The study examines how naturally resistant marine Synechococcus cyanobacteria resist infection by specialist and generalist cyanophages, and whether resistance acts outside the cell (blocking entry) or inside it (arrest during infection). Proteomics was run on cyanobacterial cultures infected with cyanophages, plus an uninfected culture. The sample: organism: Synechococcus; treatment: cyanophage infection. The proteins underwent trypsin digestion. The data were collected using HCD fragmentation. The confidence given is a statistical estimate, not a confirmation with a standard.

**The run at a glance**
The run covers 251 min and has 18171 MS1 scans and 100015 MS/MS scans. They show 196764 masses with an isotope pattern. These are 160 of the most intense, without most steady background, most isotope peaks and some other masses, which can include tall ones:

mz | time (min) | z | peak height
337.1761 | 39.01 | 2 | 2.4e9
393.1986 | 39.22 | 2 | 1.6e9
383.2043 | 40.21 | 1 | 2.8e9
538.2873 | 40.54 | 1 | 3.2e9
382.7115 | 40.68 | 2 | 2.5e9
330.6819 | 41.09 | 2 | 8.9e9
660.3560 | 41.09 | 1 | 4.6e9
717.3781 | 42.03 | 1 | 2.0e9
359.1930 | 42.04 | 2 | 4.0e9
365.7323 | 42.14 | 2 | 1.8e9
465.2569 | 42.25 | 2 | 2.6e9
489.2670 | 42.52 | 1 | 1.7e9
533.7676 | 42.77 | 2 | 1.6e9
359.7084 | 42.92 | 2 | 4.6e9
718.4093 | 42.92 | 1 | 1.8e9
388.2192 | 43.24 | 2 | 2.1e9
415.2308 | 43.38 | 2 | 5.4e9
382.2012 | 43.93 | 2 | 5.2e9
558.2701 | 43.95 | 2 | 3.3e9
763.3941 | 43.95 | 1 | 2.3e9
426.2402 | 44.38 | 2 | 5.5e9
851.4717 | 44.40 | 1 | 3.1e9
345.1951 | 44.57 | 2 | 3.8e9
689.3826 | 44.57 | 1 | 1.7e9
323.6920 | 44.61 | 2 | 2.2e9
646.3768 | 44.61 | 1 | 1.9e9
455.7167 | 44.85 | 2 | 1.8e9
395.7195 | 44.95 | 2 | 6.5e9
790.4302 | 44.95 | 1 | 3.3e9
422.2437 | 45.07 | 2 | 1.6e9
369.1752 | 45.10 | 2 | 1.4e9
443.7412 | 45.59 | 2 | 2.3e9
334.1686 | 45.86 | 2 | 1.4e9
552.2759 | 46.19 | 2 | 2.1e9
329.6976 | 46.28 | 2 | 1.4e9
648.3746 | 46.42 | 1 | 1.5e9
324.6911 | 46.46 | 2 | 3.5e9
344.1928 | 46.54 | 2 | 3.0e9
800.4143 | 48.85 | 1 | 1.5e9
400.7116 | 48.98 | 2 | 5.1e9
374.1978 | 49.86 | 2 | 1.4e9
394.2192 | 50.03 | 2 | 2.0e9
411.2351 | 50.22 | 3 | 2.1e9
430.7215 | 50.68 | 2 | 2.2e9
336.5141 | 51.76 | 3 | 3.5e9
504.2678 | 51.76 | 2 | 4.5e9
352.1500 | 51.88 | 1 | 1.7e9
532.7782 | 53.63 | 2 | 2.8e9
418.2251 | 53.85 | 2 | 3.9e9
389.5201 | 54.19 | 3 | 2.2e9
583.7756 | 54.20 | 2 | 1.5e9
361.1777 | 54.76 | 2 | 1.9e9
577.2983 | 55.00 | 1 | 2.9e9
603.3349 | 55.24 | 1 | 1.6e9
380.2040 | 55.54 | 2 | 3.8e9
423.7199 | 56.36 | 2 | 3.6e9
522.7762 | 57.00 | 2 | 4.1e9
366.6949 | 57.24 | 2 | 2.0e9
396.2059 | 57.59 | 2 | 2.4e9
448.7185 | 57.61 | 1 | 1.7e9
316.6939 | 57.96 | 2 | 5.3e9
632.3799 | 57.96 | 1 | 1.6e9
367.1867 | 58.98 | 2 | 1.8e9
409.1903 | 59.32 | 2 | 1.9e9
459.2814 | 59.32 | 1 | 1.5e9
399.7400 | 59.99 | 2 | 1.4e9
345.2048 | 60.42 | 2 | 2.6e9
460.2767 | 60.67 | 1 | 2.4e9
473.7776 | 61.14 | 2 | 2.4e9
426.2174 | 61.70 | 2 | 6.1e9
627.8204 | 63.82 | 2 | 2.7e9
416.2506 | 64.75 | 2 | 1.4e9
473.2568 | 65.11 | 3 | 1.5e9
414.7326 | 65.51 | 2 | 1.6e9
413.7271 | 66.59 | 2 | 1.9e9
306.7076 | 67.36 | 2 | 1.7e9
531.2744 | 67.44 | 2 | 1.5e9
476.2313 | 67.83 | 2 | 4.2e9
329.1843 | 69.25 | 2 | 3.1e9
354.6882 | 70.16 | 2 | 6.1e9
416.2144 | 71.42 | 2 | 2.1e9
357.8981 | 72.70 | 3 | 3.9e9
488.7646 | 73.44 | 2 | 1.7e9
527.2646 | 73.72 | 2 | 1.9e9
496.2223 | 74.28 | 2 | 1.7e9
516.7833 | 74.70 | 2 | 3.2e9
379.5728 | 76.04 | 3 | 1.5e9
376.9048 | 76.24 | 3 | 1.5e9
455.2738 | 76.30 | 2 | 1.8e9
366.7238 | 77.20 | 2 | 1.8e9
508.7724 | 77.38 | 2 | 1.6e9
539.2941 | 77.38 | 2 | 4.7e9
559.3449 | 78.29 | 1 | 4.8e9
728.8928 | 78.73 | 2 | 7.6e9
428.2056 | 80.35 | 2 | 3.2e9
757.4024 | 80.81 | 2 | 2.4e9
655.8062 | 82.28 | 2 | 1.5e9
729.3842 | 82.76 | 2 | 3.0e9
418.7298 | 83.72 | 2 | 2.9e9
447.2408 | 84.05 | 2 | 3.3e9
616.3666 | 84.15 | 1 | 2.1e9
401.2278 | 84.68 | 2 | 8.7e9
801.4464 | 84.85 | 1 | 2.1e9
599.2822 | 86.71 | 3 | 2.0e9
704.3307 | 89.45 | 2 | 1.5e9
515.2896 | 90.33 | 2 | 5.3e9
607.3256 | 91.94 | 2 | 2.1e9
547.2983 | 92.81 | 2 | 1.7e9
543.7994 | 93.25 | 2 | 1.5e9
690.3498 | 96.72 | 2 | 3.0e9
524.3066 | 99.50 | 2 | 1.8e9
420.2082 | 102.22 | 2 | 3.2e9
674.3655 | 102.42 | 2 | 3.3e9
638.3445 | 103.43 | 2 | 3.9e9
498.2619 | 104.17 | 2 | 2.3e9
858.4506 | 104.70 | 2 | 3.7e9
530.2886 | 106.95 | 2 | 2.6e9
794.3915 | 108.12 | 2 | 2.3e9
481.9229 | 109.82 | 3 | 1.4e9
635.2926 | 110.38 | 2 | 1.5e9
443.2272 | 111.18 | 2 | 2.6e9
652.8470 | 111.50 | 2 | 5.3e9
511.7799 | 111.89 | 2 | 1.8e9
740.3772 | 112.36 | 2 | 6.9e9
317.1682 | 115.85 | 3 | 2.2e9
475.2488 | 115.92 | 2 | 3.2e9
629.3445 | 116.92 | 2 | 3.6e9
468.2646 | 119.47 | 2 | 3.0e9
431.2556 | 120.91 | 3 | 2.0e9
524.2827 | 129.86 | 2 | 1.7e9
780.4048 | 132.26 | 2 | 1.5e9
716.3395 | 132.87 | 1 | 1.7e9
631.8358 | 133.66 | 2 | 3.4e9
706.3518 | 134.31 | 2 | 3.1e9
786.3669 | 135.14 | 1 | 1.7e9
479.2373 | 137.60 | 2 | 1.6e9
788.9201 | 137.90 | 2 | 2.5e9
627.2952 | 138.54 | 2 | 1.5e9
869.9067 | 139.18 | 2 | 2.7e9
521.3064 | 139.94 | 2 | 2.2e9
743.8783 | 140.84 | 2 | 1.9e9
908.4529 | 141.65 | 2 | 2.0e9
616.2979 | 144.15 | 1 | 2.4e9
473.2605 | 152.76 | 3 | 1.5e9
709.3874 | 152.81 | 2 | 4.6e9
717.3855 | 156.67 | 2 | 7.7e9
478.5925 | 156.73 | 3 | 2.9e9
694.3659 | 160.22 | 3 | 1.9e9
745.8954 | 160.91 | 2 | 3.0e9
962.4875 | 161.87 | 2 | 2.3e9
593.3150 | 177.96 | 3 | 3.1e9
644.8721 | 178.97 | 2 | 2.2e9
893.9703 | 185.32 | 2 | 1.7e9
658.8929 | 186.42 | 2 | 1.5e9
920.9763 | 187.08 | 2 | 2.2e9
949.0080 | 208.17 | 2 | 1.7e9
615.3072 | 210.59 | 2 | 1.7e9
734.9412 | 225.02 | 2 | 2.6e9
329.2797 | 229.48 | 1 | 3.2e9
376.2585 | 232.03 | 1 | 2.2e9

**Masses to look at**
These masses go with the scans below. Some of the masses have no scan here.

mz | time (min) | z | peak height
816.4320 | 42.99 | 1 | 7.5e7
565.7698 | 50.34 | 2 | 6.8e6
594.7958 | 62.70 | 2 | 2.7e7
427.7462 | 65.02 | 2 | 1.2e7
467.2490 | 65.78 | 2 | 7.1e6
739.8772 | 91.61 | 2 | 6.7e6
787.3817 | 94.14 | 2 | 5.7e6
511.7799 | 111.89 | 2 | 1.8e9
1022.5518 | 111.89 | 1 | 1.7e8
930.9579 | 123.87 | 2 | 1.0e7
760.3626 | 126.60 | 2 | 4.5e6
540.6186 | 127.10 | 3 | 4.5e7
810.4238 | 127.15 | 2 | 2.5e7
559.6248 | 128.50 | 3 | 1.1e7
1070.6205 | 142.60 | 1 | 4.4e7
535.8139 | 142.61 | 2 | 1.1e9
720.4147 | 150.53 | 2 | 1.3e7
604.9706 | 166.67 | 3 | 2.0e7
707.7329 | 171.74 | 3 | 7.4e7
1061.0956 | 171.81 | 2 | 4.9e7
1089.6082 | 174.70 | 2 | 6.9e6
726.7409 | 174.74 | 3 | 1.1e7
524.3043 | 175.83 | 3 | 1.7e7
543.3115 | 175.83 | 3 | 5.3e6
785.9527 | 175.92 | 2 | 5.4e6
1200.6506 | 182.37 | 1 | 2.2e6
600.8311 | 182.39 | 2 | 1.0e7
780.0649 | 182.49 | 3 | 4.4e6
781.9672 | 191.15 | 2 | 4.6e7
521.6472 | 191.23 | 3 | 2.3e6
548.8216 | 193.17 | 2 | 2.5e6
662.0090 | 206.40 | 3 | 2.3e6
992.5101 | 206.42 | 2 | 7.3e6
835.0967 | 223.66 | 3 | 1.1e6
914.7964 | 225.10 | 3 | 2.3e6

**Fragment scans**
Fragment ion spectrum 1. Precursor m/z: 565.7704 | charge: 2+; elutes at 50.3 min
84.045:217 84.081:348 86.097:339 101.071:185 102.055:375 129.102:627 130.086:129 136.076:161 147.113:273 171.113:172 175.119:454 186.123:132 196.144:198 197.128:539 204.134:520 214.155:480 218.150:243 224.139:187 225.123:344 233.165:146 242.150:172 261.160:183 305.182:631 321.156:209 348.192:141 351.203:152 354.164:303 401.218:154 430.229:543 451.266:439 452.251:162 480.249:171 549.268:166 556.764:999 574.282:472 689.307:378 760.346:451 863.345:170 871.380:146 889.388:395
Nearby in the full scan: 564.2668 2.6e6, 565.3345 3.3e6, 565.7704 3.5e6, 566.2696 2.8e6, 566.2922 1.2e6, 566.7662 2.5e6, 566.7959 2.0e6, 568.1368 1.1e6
Fragment annotation: 84.05 is imm(E-H2O), 84.08 is imm(K-NH3), 86.10 is imm(L/I), 101.07 is a1, 102.06 is imm(E), 129.10 is y1-H2O, 130.09 is y1-NH3, 147.11 is y1, 186.12 is y2-H2O, 204.13 is y2, 214.16 is a2, 224.14 is b2-H2O, 225.12 is b2-NH3, 242.15 is b2, 354.16 is b3-NH3, 430.23 is y4, 556.76 is precursor-H2O++, 574.28 is y6, 689.31 is y7, 760.35 is y8, 871.38 is y9-H2O, 889.39 is y9
Best candidate: QLEADGSPEGK
Assignment confidence: 99%

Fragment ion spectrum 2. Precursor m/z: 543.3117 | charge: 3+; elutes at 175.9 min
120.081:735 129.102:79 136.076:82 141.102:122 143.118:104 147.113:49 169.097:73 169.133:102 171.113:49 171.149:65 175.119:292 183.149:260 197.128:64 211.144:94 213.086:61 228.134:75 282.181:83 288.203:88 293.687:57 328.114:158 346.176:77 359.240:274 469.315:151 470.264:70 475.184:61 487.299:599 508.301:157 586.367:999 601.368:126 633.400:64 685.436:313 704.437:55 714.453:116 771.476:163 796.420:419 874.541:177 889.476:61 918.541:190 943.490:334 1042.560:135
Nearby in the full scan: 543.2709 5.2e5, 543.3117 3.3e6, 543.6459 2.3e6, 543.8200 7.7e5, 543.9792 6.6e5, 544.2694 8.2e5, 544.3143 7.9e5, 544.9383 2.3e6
Fragment annotation: 120.08 is imm(F), 141.10 is b2-H2O++, 143.12 is internal LG-CO, 171.11 is internal LG, 175.12 is y1, 183.15 is internal LP-CO, 211.14 is internal LP, 213.09 is internal PD, 228.13 is internal VQ, 282.18 is b2-NH3, 288.20 is y2, 293.69 is y5++, 328.11 is internal PDD, 359.24 is y3, 469.32 is b4, 475.18 is internal PDDF, 487.30 is y4, 586.37 is y5, 685.44 is y6, 796.42 is b7, 943.49 is b8, 1042.56 is b9
Best candidate: (+57.02)-KLGLPDDFVVQAIR
Assignment confidence: 35%
Not ruled out: K(+57.02)LGLPDDFVVQAIR (prob. 20%)
Localization is not certain.

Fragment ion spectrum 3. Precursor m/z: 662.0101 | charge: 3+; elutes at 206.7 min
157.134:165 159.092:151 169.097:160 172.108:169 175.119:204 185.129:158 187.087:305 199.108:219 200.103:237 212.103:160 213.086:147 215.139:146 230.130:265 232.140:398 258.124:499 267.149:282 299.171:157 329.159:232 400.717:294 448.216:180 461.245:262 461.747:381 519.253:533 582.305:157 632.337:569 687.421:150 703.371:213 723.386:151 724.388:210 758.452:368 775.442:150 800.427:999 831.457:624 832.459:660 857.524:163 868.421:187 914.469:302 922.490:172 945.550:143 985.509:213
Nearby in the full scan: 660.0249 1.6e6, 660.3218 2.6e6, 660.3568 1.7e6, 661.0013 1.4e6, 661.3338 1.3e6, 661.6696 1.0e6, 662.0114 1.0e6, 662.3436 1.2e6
Fragment annotation: 157.13 is internal AL-CO, 159.09 is imm(W), 169.10 is internal PA, 175.12 is y1, 185.13 is internal AL, 212.10 is internal NP, 215.14 is internal IT, 230.13 is a2, 232.14 is y2, 258.12 is b2, 299.17 is internal LAN, 329.16 is b3, 400.72 is y8++, 448.22 is y4, 519.25 is y5, 632.34 is y6, 703.37 is y7, 800.43 is y8, 868.42 is b8-H2O, 914.47 is y9, 985.51 is y10
Best candidate: AWALDDITLANPALATDGR
Assignment confidence: 99%

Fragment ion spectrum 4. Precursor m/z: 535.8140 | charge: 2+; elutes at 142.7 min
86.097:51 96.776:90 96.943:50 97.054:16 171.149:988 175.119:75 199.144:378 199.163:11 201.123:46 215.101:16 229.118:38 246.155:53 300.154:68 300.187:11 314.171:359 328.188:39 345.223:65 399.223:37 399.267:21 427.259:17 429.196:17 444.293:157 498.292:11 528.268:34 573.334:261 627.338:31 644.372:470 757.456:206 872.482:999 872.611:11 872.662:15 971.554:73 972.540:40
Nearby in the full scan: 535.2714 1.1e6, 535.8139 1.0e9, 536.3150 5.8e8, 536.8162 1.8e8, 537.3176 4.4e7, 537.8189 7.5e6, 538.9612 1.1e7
Fragment annotation: 86.10 is imm(L/I), 171.15 is a2, 175.12 is y1, 199.14 is b2, 201.12 is internal DL-CO, 215.10 is internal VD, 229.12 is internal DL, 246.16 is y2, 300.15 is internal DLA, 314.17 is b3, 328.19 is internal VDL, 345.22 is y3, 399.22 is internal VDLA, 427.26 is b4, 429.20 is internal DLAE, 444.29 is y4, 498.29 is b5, 573.33 is y5, 627.34 is b6, 644.37 is y6, 757.46 is y7, 872.48 is y8, 971.55 is y9
Best candidate: VVDLAEVVAR
Assignment confidence: 99%

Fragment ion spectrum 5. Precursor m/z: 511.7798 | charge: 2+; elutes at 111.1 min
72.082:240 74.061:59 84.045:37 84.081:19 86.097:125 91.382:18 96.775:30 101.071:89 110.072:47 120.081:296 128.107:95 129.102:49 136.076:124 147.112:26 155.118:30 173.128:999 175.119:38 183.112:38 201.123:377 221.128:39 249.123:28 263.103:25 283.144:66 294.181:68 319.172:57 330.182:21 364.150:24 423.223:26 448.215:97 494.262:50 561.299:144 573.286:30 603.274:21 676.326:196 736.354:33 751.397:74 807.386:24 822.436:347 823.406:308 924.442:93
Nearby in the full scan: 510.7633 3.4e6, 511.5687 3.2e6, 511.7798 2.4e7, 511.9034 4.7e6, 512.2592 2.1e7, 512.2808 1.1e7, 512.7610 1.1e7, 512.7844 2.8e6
Fragment annotation: 72.08 is imm(V), 74.06 is a1, 84.05 is imm(E-H2O), 84.08 is imm(K-NH3), 86.10 is imm(L/I), 120.08 is imm(F), 129.10 is y1-H2O, 147.11 is y1, 173.13 is a2, 183.11 is b2-H2O, 201.12 is b2, 294.18 is y2, 423.22 is y3, 494.26 is y4, 751.40 is y7, 822.44 is y8
Best candidate: TVAGSIAEFK
Assignment confidence: 99%

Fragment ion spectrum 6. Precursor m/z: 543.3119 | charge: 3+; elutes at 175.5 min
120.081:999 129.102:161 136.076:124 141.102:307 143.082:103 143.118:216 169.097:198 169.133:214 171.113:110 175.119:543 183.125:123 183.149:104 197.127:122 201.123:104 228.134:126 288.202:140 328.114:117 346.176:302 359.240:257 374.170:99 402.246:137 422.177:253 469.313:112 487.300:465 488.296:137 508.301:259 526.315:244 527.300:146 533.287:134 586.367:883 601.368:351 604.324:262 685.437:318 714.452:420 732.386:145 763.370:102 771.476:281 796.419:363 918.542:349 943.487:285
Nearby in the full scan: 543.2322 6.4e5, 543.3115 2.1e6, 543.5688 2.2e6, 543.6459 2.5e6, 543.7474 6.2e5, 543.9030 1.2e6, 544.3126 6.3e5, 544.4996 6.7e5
Fragment annotation: 120.08 is imm(F), 141.10 is b2-H2O++, 143.12 is internal LG-CO, 171.11 is internal LG, 175.12 is y1, 228.13 is internal VQ, 288.20 is y2, 328.11 is internal PDD, 359.24 is y3, 469.31 is b4, 487.30 is y4, 586.37 is y5, 685.44 is y6, 796.42 is b7, 943.49 is b8
Best candidate: (+57.02)-KLGLPDDFVVQAIR
Assignment confidence: 35%
Not ruled out: K(+57.02)LGLPDDFVVQAIR (prob. 15%)
Localization is not certain.

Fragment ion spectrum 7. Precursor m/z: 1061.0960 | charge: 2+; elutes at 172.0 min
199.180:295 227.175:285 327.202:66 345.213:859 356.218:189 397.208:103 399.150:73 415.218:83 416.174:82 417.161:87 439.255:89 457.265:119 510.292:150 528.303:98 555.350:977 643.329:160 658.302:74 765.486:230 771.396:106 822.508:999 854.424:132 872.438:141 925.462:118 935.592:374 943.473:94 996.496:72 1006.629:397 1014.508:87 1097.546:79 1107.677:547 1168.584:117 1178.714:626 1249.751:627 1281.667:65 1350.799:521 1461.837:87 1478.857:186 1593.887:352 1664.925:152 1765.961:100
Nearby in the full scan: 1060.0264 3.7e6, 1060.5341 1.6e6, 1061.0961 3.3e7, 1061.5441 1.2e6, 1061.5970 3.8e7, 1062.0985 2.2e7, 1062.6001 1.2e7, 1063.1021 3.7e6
Fragment annotation: 199.18 is a2, 227.18 is b2, 327.20 is y3-H2O, 345.21 is y3, 356.22 is b3, 415.22 is internal IETA, 417.16 is internal ETAD, 439.26 is b4-H2O, 457.27 is b4, 510.29 is b5-H2O, 528.30 is b5, 555.35 is y5, 643.33 is b6, 765.49 is y7, 771.40 is b7, 822.51 is y8, 854.42 is b8-H2O, 872.44 is b8, 925.46 is b9-H2O, 935.59 is y9, 943.47 is b9, 996.50 is b10-H2O, 1006.63 is y10, 1014.51 is b10, 1097.55 is b11-H2O, 1107.68 is y11, 1168.58 is b12-H2O, 1178.71 is y12, 1249.75 is y13, 1281.67 is b13-H2O, 1350.80 is y14, 1461.84 is y15-NH3, 1478.86 is y15, 1593.89 is y16, 1664.93 is y17, 1765.96 is y18
Best candidate: IIETADQTAATAIGPIPLPTK
Assignment confidence: 99%

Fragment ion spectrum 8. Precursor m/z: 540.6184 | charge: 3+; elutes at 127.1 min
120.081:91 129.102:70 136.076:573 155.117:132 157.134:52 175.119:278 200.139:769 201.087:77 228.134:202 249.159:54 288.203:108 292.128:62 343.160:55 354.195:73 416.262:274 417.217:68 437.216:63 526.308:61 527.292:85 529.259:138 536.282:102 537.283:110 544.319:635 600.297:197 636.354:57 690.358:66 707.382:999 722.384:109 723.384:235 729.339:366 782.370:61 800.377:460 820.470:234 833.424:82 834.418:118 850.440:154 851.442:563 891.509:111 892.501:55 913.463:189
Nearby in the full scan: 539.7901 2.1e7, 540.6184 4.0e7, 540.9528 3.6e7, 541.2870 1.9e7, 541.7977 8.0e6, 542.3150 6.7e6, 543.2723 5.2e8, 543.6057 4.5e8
Fragment annotation: 136.08 is imm(Y), 175.12 is y1, 201.09 is internal EA, 288.20 is y2, 292.13 is internal YQ, 343.16 is internal AEAA, 354.20 is y5++, 416.26 is y3, 526.31 is y4-H2O, 527.29 is y4-NH3, 529.26 is b5, 537.28 is y9-H2O++, 544.32 is y4, 600.30 is b6, 690.36 is y5-NH3, 707.38 is y5, 729.34 is b7, 782.37 is b8-H2O, 800.38 is b8, 820.47 is y6, 891.51 is y7, 913.46 is b9
Best candidate: KEAEAAEALYQQIR
Assignment confidence: 99%

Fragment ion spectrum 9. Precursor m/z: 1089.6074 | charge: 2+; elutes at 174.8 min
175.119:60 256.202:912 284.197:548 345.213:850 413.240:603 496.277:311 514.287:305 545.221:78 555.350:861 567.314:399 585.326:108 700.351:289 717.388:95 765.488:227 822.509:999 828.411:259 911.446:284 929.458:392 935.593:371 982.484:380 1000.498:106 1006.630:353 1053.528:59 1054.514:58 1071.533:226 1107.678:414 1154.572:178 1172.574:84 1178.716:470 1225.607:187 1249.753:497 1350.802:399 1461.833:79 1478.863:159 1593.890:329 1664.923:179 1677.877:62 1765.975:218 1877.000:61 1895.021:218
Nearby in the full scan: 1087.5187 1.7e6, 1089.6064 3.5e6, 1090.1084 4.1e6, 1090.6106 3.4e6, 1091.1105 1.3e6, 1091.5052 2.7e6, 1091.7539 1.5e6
Fragment annotation: 256.20 is a2, 284.20 is b2, 345.21 is y3, 413.24 is b3, 496.28 is b4-H2O, 514.29 is b4, 555.35 is y5, 567.31 is b5-H2O, 585.33 is b5, 700.35 is b6, 765.49 is y7, 822.51 is y8, 828.41 is b7, 911.45 is b8-H2O, 929.46 is b8, 935.59 is y9, 982.48 is b9-H2O, 1000.50 is b9, 1006.63 is y10, 1053.53 is b10-H2O, 1054.51 is b10-NH3, 1071.53 is b10, 1107.68 is y11, 1154.57 is b11-H2O, 1172.57 is b11, 1178.72 is y12, 1225.61 is b12-H2O, 1249.75 is y13, 1350.80 is y14, 1461.83 is y15-NH3, 1478.86 is y15, 1593.89 is y16, 1664.92 is y17, 1765.98 is y18, 1877.00 is y19-H2O, 1895.02 is y19
Best candidate: (+57.02)-IIETADQTAATAIGPIPLPTK
Assignment confidence: 35%

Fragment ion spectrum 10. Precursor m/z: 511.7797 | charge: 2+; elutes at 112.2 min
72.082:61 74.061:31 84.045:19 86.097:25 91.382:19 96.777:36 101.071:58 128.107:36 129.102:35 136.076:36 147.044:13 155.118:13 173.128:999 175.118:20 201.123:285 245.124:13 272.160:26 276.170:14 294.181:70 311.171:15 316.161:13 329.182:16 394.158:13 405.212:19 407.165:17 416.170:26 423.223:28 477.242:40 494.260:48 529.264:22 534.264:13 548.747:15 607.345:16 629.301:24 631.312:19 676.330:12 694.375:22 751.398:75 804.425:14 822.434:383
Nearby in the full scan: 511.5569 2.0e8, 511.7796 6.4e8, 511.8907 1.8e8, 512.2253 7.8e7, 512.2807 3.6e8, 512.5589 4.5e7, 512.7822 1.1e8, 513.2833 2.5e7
The same precursor as scan 5. The peaks in common include scan 5's b2, y2, y3, y4, y7 and y8.
Fragment annotation: 72.08 is imm(V), 74.06 is a1, 84.05 is imm(E-H2O), 86.10 is imm(L/I), 129.10 is y1-H2O, 173.13 is a2, 201.12 is b2, 272.16 is b3, 276.17 is y2-H2O, 294.18 is y2, 311.17 is b4-H2O, 329.18 is b4, 405.21 is y3-H2O, 423.22 is y3, 494.26 is y4, 607.35 is y5, 694.38 is y6, 751.40 is y7, 804.43 is y8-H2O, 822.43 is y8
Best candidate: TVAGSIAEFK
Assignment confidence: 99%

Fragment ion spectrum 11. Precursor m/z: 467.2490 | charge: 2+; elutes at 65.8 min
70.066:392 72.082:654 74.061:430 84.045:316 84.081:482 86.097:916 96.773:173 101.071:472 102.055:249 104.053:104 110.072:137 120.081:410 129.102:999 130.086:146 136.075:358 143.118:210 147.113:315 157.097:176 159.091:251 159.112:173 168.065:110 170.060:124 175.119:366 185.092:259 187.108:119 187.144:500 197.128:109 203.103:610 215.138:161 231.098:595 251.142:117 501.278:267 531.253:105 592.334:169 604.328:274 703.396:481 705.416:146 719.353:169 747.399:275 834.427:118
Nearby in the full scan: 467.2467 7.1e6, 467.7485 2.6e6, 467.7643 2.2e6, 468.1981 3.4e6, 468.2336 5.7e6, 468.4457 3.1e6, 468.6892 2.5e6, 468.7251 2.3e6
Fragment annotation: 72.08 is imm(V), 74.06 is a1, 84.05 is imm(E-H2O), 84.08 is imm(K-NH3), 86.10 is imm(L/I), 101.07 is imm(Q), 102.06 is imm(E), 129.10 is y1-H2O, 130.09 is y1-NH3, 147.11 is y1, 203.10 is a2, 231.10 is b2, 604.33 is y5, 703.40 is y6
Best candidate: TEVTDQLK
Assignment confidence: 65%

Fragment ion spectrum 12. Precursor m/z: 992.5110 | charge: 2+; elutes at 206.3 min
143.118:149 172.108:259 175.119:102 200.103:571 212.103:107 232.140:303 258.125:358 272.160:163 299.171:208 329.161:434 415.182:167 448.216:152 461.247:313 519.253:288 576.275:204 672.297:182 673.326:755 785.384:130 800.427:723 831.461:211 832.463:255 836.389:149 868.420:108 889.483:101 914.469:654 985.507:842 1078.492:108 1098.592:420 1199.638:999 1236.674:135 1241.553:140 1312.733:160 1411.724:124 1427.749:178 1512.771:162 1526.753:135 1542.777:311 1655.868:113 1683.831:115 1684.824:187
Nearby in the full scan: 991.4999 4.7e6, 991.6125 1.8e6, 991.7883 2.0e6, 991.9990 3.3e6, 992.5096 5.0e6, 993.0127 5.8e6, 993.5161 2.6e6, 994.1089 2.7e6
The same neutral mass as scan 3, in a different charge state and at about the same time. Recurring here: that scan's b3, y1, y2, y4, y5, y8, y9 and y10.
Fragment annotation: 175.12 is y1, 212.10 is internal NP, 232.14 is y2, 258.13 is b2, 299.17 is internal LAN, 329.16 is b3, 415.18 is internal ALDD, 448.22 is y4, 519.25 is y5, 672.30 is b6, 785.38 is b7, 800.43 is y8, 868.42 is b8-H2O, 914.47 is y9, 985.51 is y10, 1098.59 is y11, 1199.64 is y12, 1312.73 is y13, 1427.75 is y14, 1542.78 is y15, 1655.87 is y16
Best candidate: AWALDDITLANPALATDGR
Assignment confidence: 99%

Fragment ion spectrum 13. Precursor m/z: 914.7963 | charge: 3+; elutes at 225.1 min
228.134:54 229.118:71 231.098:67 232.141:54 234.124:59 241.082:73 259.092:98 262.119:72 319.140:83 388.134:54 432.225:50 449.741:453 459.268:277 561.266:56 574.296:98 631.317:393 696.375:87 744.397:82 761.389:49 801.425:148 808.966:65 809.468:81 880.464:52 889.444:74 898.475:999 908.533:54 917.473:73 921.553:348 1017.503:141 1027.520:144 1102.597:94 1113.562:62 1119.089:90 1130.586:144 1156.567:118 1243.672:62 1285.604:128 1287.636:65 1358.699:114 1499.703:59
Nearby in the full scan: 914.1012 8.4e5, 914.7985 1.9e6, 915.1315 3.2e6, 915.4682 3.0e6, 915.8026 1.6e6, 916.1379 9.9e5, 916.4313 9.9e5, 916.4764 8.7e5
Fragment annotation: 228.13 is internal GLG, 229.12 is internal LD, 231.10 is internal EE-CO, 232.14 is y2, 234.12 is a2, 241.08 is internal EE-H2O, 259.09 is internal EE, 262.12 is b2, 319.14 is b3, 388.13 is internal EEE, 432.23 is b4, 449.74 is y10++, 459.27 is y5, 561.27 is b5, 574.30 is y6, 631.32 is y7, 744.40 is y8, 761.39 is b7, 801.43 is y9, 889.44 is b8, 898.48 is y10, 1017.50 is b9, 1027.52 is y11, 1102.60 is a10, 1113.56 is b10-NH3, 1130.59 is b10, 1156.57 is y12, 1243.67 is b11, 1285.60 is y13, 1358.70 is b12, 1499.70 is y15
Best candidate: NFGIESLQQILDVEEEPGLGN(+0.98)GGLGR
Assignment confidence: 99%

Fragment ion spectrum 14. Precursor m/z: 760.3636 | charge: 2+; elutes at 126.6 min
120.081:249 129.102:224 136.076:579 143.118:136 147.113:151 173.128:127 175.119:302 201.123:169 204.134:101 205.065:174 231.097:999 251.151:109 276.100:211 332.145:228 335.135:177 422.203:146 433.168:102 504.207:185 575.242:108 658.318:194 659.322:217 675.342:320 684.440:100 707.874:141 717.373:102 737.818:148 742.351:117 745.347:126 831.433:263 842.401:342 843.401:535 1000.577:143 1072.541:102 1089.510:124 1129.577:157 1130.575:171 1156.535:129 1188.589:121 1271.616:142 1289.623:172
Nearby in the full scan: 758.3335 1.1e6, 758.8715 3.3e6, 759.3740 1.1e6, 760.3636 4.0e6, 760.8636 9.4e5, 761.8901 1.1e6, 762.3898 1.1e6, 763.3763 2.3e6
Fragment annotation: 120.08 is imm(F), 136.08 is imm(Y), 173.13 is a2, 201.12 is b2, 231.10 is y2, 332.15 is y3, 422.20 is y8++, 843.40 is y8, 1089.51 is b11, 1156.54 is y12, 1188.59 is b12, 1271.62 is b13-H2O, 1289.62 is b13
Best candidate: ISYGGAQAHFGVTPD
Assignment confidence: 85%

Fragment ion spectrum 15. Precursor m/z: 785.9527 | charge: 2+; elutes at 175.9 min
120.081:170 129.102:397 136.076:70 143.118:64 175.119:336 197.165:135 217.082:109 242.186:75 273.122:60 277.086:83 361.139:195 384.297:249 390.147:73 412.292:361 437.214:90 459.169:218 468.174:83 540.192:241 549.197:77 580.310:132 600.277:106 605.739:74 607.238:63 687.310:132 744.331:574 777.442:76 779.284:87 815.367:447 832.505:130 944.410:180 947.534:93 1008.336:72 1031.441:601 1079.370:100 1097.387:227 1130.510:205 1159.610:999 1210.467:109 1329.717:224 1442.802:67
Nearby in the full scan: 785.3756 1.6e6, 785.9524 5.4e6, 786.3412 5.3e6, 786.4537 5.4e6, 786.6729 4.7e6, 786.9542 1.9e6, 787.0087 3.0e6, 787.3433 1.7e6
Fragment annotation: 120.08 is imm(F), 175.12 is y1, 242.19 is b2, 384.30 is a4, 412.29 is b4, 580.31 is y10++, 777.44 is precursor-NH3++, 832.51 is y7, 947.53 is y8, 1159.61 is y10, 1329.72 is y12, 1442.80 is y13
Best candidate: KLGLPDDFVVQAIR
Assignment confidence: 90%

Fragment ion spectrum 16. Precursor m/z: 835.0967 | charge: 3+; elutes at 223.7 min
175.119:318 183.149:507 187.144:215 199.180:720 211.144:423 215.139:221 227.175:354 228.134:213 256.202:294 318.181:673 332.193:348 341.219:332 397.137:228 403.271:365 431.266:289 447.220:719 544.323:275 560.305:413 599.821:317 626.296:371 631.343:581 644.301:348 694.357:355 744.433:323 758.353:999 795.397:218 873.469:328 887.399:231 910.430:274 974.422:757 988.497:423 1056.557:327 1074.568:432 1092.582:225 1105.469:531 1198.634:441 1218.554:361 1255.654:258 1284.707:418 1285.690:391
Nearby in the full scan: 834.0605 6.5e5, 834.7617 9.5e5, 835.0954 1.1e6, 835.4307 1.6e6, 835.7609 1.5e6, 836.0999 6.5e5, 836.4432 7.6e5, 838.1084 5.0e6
Fragment annotation: 318.18 is b3, 403.27 is a4, 431.27 is b4, 694.36 is y6-CH4SO, 758.35 is y6, 887.40 is y7, 910.43 is y8-CH4SO, 974.42 is y8, 1056.56 is b10-H2O, 1074.57 is b10, 1105.47 is y9, 1218.55 is y10, 1284.71 is b12
Best candidate: IGFIPITC(+57.02)ATPIIMSEPM(+15.99)GFYK as its M+1 isotope
Assignment confidence: 85%

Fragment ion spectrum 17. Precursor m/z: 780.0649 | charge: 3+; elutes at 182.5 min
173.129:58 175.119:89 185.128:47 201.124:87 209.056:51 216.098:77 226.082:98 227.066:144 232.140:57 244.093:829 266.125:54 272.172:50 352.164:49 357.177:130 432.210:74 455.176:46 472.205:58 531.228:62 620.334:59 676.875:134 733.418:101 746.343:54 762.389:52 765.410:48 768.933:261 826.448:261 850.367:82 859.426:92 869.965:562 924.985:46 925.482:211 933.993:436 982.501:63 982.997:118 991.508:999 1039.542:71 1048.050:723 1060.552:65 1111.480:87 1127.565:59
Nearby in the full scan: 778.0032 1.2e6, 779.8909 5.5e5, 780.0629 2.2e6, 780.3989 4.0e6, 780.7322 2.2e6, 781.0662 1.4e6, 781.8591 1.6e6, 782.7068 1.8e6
Fragment annotation: 175.12 is y1, 185.13 is internal AL, 216.10 is a2, 226.08 is b2-H2O, 227.07 is b2-NH3, 244.09 is b2, 357.18 is b3, 455.18 is b4-NH3, 472.21 is b4, 620.33 is y10++, 676.88 is y11++, 733.42 is y12++, 768.93 is y13++, 826.45 is y14++, 869.97 is y15++, 924.99 is y16-H2O++, 925.48 is y16-NH3++, 933.99 is y16++, 982.50 is y17-H2O++, 983.00 is y17-NH3++, 991.51 is y17++, 1039.54 is y18-NH3++, 1048.05 is y18++
Best candidate: DQLDQSDALLQALEQRPQNR
Assignment confidence: 99%

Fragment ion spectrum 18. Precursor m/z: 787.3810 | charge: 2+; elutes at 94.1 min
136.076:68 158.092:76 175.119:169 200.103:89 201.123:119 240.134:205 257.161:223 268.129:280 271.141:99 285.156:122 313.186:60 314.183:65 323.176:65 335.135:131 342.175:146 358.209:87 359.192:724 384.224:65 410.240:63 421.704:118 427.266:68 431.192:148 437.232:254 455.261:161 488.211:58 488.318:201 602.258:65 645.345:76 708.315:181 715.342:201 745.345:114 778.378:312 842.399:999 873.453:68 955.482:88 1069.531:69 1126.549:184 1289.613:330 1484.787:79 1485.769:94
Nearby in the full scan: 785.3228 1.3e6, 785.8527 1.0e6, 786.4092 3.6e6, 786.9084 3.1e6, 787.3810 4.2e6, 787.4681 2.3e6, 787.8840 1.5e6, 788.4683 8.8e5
Fragment annotation: none made
Best candidate: no reliable match

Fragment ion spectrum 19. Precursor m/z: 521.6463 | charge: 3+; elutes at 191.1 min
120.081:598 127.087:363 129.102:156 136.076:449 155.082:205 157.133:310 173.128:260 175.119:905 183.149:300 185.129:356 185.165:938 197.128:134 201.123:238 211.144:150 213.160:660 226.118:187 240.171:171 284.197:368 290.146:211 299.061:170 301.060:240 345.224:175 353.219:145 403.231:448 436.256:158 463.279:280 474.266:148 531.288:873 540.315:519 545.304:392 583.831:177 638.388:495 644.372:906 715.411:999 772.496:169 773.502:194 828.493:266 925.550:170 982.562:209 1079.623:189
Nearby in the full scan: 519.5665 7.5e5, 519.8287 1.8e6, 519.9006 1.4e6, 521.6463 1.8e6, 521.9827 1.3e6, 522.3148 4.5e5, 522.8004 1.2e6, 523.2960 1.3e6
Fragment annotation: 127.09 is internal PG-CO, 155.08 is internal PG, 157.13 is internal LA-CO, 173.13 is internal LS-CO, 175.12 is y1, 183.15 is internal PL-CO, 185.13 is internal LA, 185.17 is a2, 201.12 is internal LS, 211.14 is internal PL, 213.16 is b2, 284.20 is b3, 290.15 is y2, 403.23 is y3, 436.26 is internal PGPLA, 463.28 is y8++, 531.29 is y4, 540.32 is y10++, 583.83 is y11++, 638.39 is b7, 644.37 is y5, 715.41 is y6, 828.49 is y7, 925.55 is y8, 982.56 is y9, 1079.62 is y10
Best candidate: VLALSPGPLALQLDR
Assignment confidence: 99%

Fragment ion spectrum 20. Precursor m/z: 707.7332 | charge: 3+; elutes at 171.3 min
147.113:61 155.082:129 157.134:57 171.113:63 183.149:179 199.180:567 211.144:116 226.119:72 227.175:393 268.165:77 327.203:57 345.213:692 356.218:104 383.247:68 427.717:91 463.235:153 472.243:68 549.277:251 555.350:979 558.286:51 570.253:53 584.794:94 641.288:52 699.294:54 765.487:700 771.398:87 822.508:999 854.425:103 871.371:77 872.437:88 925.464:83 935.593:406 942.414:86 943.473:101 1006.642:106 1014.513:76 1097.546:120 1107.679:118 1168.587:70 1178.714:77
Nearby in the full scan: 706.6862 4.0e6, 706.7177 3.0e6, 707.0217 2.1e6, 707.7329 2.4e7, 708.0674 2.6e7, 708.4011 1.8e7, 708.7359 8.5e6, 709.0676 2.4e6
Same neutral mass as scan 7, at another charge. The peaks in common include scan 7's b10, y3, y5, y7, y8, y9, y11 and y12.
Fragment annotation: 147.11 is y1, 155.08 is internal GP, 171.11 is internal IG, 183.15 is internal PI-CO, 199.18 is a2, 211.14 is internal PI, 227.18 is b2, 268.17 is internal IGP, 327.20 is y3-H2O, 345.21 is y3, 356.22 is b3, 383.25 is y7++, 555.35 is y5, 765.49 is y7, 822.51 is y8, 854.43 is b8-H2O, 872.44 is b8, 925.46 is b9-H2O, 935.59 is y9, 943.47 is b9, 1014.51 is b10, 1097.55 is b11-H2O, 1107.68 is y11, 1168.59 is b12-H2O, 1178.71 is y12
Best candidate: IIETADQTAATAIGPIPLPTK
Assignment confidence: 99%

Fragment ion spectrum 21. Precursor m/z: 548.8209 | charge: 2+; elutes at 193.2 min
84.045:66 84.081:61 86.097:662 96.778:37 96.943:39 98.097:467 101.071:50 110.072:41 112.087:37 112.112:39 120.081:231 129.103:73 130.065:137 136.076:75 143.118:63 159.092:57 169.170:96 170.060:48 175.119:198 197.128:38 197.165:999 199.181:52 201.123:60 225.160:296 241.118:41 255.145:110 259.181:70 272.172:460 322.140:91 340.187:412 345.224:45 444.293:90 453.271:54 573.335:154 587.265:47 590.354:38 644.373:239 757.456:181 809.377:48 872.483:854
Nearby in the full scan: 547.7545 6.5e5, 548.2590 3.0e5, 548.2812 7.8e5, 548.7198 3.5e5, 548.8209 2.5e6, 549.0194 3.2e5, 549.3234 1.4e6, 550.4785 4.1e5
Compared with scan 4, the neutral mass is about 26.01 Da heavier. Shared peaks include that scan's y1, y3, y4, y5, y6, y7 and y8. Moved by the same mass: that scan's b2 to 225.16, b3 to 340.19, b4 to 453.27.
Fragment annotation: 84.05 is imm(E-H2O), 86.10 is imm(L/I), 98.10 is a1, 112.09 is imm(R-NH3), 175.12 is y1, 197.17 is a2, 225.16 is b2, 340.19 is b3, 345.22 is y3, 444.29 is y4, 453.27 is b4, 573.34 is y5, 644.37 is y6, 757.46 is y7, 872.48 is y8
Best candidate: (+26.02)-VVDLAEVVAR
Assignment confidence: 85%

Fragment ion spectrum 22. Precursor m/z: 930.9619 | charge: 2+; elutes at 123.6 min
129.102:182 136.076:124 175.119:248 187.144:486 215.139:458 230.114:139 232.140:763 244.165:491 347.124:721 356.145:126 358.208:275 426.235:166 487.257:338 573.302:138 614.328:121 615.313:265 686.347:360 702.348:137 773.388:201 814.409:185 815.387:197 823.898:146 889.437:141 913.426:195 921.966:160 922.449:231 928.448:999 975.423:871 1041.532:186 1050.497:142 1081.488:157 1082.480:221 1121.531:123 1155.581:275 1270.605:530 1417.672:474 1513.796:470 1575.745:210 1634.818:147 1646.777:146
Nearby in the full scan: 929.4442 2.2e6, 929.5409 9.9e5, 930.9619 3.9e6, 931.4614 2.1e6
Fragment annotation: 129.10 is y1-H2O, 187.14 is a2, 215.14 is b2, 230.11 is internal AGT, 244.17 is y2, 358.21 is y3, 426.24 is b5-H2O, 487.26 is y4, 573.30 is b6-H2O, 615.31 is y5, 686.35 is y6, 814.41 is y7, 815.39 is y15-NH3++, 823.90 is y15++, 921.97 is precursor-H2O++, 922.45 is precursor-NH3++, 928.45 is y8, 1041.53 is y9, 1155.58 is y10, 1270.61 is y11, 1417.67 is y12, 1575.75 is y14, 1646.78 is y15
Best candidate: TLAGTFDNINQAQENPK
Assignment confidence: 99%

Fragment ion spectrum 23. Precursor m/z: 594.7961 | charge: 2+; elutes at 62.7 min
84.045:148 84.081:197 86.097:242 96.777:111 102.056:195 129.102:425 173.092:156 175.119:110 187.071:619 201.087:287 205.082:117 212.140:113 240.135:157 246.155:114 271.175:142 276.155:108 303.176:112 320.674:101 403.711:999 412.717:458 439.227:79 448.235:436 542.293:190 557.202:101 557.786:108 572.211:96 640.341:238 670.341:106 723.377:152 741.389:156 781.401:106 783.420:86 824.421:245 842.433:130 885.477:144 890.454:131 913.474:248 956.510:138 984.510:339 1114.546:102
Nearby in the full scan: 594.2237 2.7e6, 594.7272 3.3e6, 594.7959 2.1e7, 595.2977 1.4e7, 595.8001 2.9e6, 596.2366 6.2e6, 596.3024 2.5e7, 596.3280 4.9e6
Fragment annotation: 84.05 is imm(E-H2O), 86.10 is imm(L/I), 102.06 is imm(E), 173.09 is internal TA, 187.07 is y2-H2O, 201.09 is internal AE, 205.08 is y2, 320.67 is b5++, 412.72 is b7-H2O++, 448.24 is b8-H2O++, 640.34 is b5, 723.38 is b6-H2O, 741.39 is b6, 824.42 is b7-H2O, 842.43 is b7, 885.48 is a8, 913.47 is b8, 956.51 is a9, 984.51 is b9
Best candidate: (+57.02)-RSEPLTTAAEG
Assignment confidence: 45%
Not ruled out: RSE(+57.02)PLTTAAEG (prob. 15%)
Localization is not certain.

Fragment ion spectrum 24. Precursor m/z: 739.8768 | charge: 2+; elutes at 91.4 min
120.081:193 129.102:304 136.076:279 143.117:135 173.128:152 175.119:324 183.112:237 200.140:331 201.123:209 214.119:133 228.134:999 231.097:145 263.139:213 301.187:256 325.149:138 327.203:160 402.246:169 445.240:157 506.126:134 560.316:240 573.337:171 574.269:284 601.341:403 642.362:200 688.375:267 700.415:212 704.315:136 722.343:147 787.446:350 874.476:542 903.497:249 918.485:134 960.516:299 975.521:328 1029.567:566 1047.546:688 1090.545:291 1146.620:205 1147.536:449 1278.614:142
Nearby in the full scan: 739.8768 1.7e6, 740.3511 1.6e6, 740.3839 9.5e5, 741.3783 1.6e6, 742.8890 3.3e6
Fragment annotation: 173.13 is a2, 175.12 is y1, 183.11 is b2-H2O, 201.12 is b2, 402.25 is y3, 601.34 is y5, 700.42 is y6, 787.45 is y7, 874.48 is y8, 975.52 is y9, 1090.55 is y10, 1278.61 is y12
Best candidate: LSSTDTSSVAQLNR
Assignment confidence: 99%

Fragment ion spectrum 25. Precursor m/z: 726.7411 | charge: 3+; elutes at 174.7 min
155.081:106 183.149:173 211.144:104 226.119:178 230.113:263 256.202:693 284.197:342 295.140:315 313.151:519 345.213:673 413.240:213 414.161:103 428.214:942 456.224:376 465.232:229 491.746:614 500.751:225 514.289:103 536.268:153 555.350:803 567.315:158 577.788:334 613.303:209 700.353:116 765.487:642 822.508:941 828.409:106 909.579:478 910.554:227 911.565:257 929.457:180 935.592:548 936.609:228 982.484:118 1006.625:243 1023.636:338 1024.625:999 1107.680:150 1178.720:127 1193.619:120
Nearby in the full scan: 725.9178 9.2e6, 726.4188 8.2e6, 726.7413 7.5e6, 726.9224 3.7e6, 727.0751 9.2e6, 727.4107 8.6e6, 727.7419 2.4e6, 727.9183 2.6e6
Against scan 20, the neutral mass is about 57.02 Da heavier. Recurring here: scan 20's y3, y5, y7, y8, y9, y11 and y12. Moved by the same mass: scan 20's b2 to 284.20, b3 to 413.24, b8 to 929.46.
Fragment annotation: 155.08 is internal GP, 183.15 is internal PI-CO, 211.14 is internal PI, 230.11 is internal QT, 256.20 is a2, 284.20 is b2, 345.21 is y3, 413.24 is b3, 514.29 is b4, 555.35 is y5, 567.32 is b5-H2O, 700.35 is b6, 765.49 is y7, 822.51 is y8, 828.41 is b7, 929.46 is b8, 935.59 is y9, 982.48 is b9-H2O, 1006.63 is y10, 1107.68 is y11, 1178.72 is y12
Best candidate: (+57.02)-IIETADQTAATAIGPIPLPTK
Assignment confidence: 55%

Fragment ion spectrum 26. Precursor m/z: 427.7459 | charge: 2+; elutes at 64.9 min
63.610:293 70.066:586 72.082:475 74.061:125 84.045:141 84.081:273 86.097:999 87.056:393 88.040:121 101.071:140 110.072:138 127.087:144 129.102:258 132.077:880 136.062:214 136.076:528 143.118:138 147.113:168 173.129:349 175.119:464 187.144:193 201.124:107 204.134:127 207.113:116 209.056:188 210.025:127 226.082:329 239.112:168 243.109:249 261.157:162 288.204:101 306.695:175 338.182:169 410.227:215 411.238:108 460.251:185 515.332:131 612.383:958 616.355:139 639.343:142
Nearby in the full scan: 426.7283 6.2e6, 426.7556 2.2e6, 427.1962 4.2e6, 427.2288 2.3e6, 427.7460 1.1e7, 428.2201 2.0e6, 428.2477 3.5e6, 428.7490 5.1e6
Fragment annotation: 70.07 is imm(P), 84.05 is imm(Q-NH3), 86.10 is imm(L/I), 87.06 is a1, 101.07 is imm(Q), 175.12 is y1, 226.08 is b2-NH3, 243.11 is b2, 288.20 is y2, 306.70 is y5++, 515.33 is y4, 612.38 is y5
Best candidate: NQPNLIR
Assignment confidence: 90%

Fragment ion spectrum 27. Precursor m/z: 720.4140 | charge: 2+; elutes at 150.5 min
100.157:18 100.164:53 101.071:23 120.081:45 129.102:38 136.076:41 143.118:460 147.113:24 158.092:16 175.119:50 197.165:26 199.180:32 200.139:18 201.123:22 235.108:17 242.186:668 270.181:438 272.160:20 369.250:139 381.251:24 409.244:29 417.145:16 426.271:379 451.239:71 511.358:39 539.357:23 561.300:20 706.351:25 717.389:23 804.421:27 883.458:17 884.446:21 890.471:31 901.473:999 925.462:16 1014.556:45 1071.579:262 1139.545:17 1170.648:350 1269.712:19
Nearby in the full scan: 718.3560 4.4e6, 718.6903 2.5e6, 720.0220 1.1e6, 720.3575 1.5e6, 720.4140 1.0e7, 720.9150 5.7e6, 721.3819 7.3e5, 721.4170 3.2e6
Fragment annotation: 143.12 is a1, 158.09 is y1-NH3, 175.12 is y1, 201.12 is internal VT, 242.19 is a2, 270.18 is b2, 369.25 is b3, 426.27 is b4, 451.24 is y9++, 511.36 is a5, 539.36 is b5, 561.30 is y5, 717.39 is y7, 804.42 is y8, 883.46 is y9-H2O, 884.45 is y9-NH3, 901.47 is y9, 1014.56 is y10, 1071.58 is y11, 1170.65 is y12, 1269.71 is y13
Best candidate: (+57.02)-LVVGIPSGVTGVER
Assignment confidence: 85%

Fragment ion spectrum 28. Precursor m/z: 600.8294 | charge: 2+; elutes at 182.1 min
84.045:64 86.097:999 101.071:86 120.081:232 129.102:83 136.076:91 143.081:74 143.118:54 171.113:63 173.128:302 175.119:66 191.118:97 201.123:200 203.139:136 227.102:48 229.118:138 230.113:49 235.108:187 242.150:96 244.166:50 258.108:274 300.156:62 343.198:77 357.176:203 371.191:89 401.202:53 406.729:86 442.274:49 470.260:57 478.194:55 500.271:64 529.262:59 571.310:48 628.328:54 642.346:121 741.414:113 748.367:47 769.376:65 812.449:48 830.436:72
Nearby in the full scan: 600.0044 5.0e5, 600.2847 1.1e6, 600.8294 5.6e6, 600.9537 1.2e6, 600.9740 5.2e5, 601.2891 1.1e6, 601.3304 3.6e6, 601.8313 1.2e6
Fragment annotation: 84.05 is imm(Q-NH3), 86.10 is imm(L/I), 101.07 is imm(Q), 143.08 is internal AA, 143.12 is internal AV-CO, 171.11 is internal AV, 201.12 is internal DI-CO, 203.14 is y2, 229.12 is internal DI, 242.15 is b2, 258.11 is internal AAD, 300.16 is y3-H2O, 343.20 is internal TAVA, 357.18 is b3, 371.19 is y4-H2O, 401.20 is internal DITA, 470.26 is b4, 571.31 is b5, 642.35 is b6, 741.41 is b7, 812.45 is b8
Best candidate: LQDITAVAADLA
Assignment confidence: 99%

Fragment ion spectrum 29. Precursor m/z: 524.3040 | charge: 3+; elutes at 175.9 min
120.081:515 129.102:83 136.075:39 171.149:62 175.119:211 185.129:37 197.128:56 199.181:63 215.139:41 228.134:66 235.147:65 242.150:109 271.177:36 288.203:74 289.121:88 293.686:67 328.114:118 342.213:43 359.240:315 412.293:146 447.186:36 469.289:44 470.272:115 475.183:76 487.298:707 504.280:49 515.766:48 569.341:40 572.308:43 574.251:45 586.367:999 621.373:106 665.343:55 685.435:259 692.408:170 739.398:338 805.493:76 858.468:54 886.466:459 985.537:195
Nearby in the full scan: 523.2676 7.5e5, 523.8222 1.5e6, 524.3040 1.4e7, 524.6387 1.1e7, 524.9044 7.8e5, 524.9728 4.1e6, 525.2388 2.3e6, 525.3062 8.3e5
Fragment annotation: 120.08 is imm(F), 175.12 is y1, 185.13 is internal AI, 228.13 is internal VQ, 271.18 is y2-NH3, 288.20 is y2, 293.69 is y5++, 328.11 is internal PDD, 342.21 is y3-NH3, 359.24 is y3, 412.29 is b4, 469.29 is y4-H2O, 470.27 is y4-NH3, 475.18 is internal PDDF, 487.30 is y4, 569.34 is y5-NH3, 574.25 is internal PDDFV, 586.37 is y5, 685.44 is y6, 739.40 is b7, 858.47 is a8, 886.47 is b8, 985.54 is b9
Best candidate: KLGLPDDFVVQAIR
Assignment confidence: 99%

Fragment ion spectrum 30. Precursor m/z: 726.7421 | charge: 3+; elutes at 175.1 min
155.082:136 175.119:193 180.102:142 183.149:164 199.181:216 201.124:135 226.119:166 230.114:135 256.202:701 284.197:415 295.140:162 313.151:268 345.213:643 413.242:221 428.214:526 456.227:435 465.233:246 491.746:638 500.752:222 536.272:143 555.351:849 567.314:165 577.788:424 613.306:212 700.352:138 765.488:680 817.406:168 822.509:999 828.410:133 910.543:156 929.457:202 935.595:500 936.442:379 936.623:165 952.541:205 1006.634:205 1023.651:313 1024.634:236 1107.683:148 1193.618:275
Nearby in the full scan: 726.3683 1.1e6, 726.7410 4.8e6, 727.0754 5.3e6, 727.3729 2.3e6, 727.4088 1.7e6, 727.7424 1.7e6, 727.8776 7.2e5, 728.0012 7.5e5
Relative to scan 20, the neutral mass is about 57.03 Da heavier. The peaks in common include that scan's y3, y5, y7, y8, y9 and y11. Moved by the same mass: that scan's b2 to 284.20, b3 to 413.24, b8 to 929.46.
Fragment annotation: 155.08 is internal GP, 230.11 is internal QT, 256.20 is a2, 284.20 is b2, 345.21 is y3, 413.24 is b3, 555.35 is y5, 567.31 is b5-H2O, 700.35 is b6, 765.49 is y7, 822.51 is y8, 828.41 is b7, 929.46 is b8, 935.60 is y9, 1006.63 is y10, 1107.68 is y11
Best candidate: (+57.02)-IIETADQTAATAIGPIPLPTK
Assignment confidence: 65%

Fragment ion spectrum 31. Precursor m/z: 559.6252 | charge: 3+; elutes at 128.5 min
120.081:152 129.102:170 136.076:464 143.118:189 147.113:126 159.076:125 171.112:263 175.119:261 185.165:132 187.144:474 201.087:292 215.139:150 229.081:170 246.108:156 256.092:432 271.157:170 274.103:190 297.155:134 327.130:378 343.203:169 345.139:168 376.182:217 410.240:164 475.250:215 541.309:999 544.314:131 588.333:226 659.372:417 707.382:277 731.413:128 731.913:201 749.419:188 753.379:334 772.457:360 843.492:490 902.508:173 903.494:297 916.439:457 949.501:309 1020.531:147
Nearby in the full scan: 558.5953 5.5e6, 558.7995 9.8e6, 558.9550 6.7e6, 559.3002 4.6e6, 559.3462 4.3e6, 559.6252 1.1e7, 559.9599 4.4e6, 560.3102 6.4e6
Fragment annotation: 136.08 is imm(Y), 175.12 is y1, 297.16 is b2-H2O, 544.31 is y4, 707.38 is y5, 1020.53 is y8
Best candidate: KE(+57.02)AEAAEALYQQIR
Assignment confidence: 15%
Not ruled out: KEAE(+57.02)AAEALYQQIR (prob. 10%); (+57.02)-KEAEAAEALYQQIR (prob. 5%)
Localization is not certain.

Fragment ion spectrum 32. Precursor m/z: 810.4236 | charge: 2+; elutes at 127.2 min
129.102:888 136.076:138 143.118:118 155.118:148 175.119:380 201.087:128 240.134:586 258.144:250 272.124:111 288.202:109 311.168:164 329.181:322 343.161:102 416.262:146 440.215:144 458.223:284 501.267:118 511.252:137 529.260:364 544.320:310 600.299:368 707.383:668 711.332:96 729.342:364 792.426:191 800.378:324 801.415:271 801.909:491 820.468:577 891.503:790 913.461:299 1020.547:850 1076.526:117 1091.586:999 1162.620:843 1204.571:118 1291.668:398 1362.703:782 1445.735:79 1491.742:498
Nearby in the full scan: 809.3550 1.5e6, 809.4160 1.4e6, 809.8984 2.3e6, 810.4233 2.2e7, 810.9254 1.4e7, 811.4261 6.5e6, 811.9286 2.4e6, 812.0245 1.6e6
Same neutral mass as scan 8, in a different charge state and at about the same time. Recurring here: that scan's b9, y1, y2, y3, y4, y5, y6 and y7.
Fragment annotation: 136.08 is imm(Y), 175.12 is y1, 201.09 is internal EA, 240.13 is b2-H2O, 258.14 is b2, 272.12 is internal AEA, 288.20 is y2, 311.17 is b3-H2O, 329.18 is b3, 343.16 is internal AEAA, 416.26 is y3, 440.22 is b4-H2O, 458.22 is b4, 501.27 is a5, 511.25 is b5-H2O, 529.26 is b5, 544.32 is y4, 600.30 is b6, 707.38 is y5, 711.33 is b7-H2O, 729.34 is b7, 800.38 is b8, 801.42 is precursor-H2O++, 801.91 is precursor-NH3++, 820.47 is y6, 891.50 is y7, 913.46 is b9, 1020.55 is y8, 1076.53 is b10, 1091.59 is y9, 1162.62 is y10, 1291.67 is y11, 1362.70 is y12, 1445.74 is b13, 1491.74 is y13
Best candidate: KEAEAAEALYQQIR
Assignment confidence: 99%

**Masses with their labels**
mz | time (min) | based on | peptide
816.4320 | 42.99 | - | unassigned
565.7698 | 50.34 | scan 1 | QLEADGSPEGK
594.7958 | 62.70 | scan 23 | (+57.02)-RSEPLTTAAEG (only a guess)
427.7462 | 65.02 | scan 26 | NQPNLIR
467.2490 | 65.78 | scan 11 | TEVTDQLK (uncertain)
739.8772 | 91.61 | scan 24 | LSSTDTSSVAQLNR
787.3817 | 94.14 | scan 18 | unassigned
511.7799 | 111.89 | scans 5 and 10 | TVAGSIAEFK
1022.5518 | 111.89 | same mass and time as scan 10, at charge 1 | TVAGSIAEFK
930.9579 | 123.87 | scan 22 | TLAGTFDNINQAQENPK
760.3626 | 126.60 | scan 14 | ISYGGAQAHFGVTPD
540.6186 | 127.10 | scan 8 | KEAEAAEALYQQIR
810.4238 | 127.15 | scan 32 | KEAEAAEALYQQIR
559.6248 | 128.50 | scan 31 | KE(+57.02)AEAAEALYQQIR (only a guess)
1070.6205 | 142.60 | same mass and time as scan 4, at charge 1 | VVDLAEVVAR
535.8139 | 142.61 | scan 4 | VVDLAEVVAR
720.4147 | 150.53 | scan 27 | (+57.02)-LVVGIPSGVTGVER
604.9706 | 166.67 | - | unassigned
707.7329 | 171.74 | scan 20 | IIETADQTAATAIGPIPLPTK
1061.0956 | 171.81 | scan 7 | IIETADQTAATAIGPIPLPTK
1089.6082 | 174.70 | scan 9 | (+57.02)-IIETADQTAATAIGPIPLPTK (only a guess)
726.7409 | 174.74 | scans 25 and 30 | (+57.02)-IIETADQTAATAIGPIPLPTK (uncertain)
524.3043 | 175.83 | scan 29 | KLGLPDDFVVQAIR
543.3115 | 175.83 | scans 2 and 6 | (+57.02)-KLGLPDDFVVQAIR (only a guess)
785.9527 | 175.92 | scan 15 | KLGLPDDFVVQAIR
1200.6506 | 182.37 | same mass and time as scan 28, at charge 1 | LQDITAVAADLA
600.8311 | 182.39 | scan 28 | LQDITAVAADLA
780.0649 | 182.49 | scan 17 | DQLDQSDALLQALEQRPQNR
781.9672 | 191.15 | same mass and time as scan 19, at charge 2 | VLALSPGPLALQLDR
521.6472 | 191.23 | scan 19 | VLALSPGPLALQLDR
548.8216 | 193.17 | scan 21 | (+26.02)-VVDLAEVVAR
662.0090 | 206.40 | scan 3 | AWALDDITLANPALATDGR
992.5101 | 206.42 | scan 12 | AWALDDITLANPALATDGR
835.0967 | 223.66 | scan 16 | IGFIPITC(+57.02)ATPIIMSEPM(+15.99)GFYK as its M+1 isotope
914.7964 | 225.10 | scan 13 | NFGIESLQQILDVEEEPGLGN(+0.98)GGLGR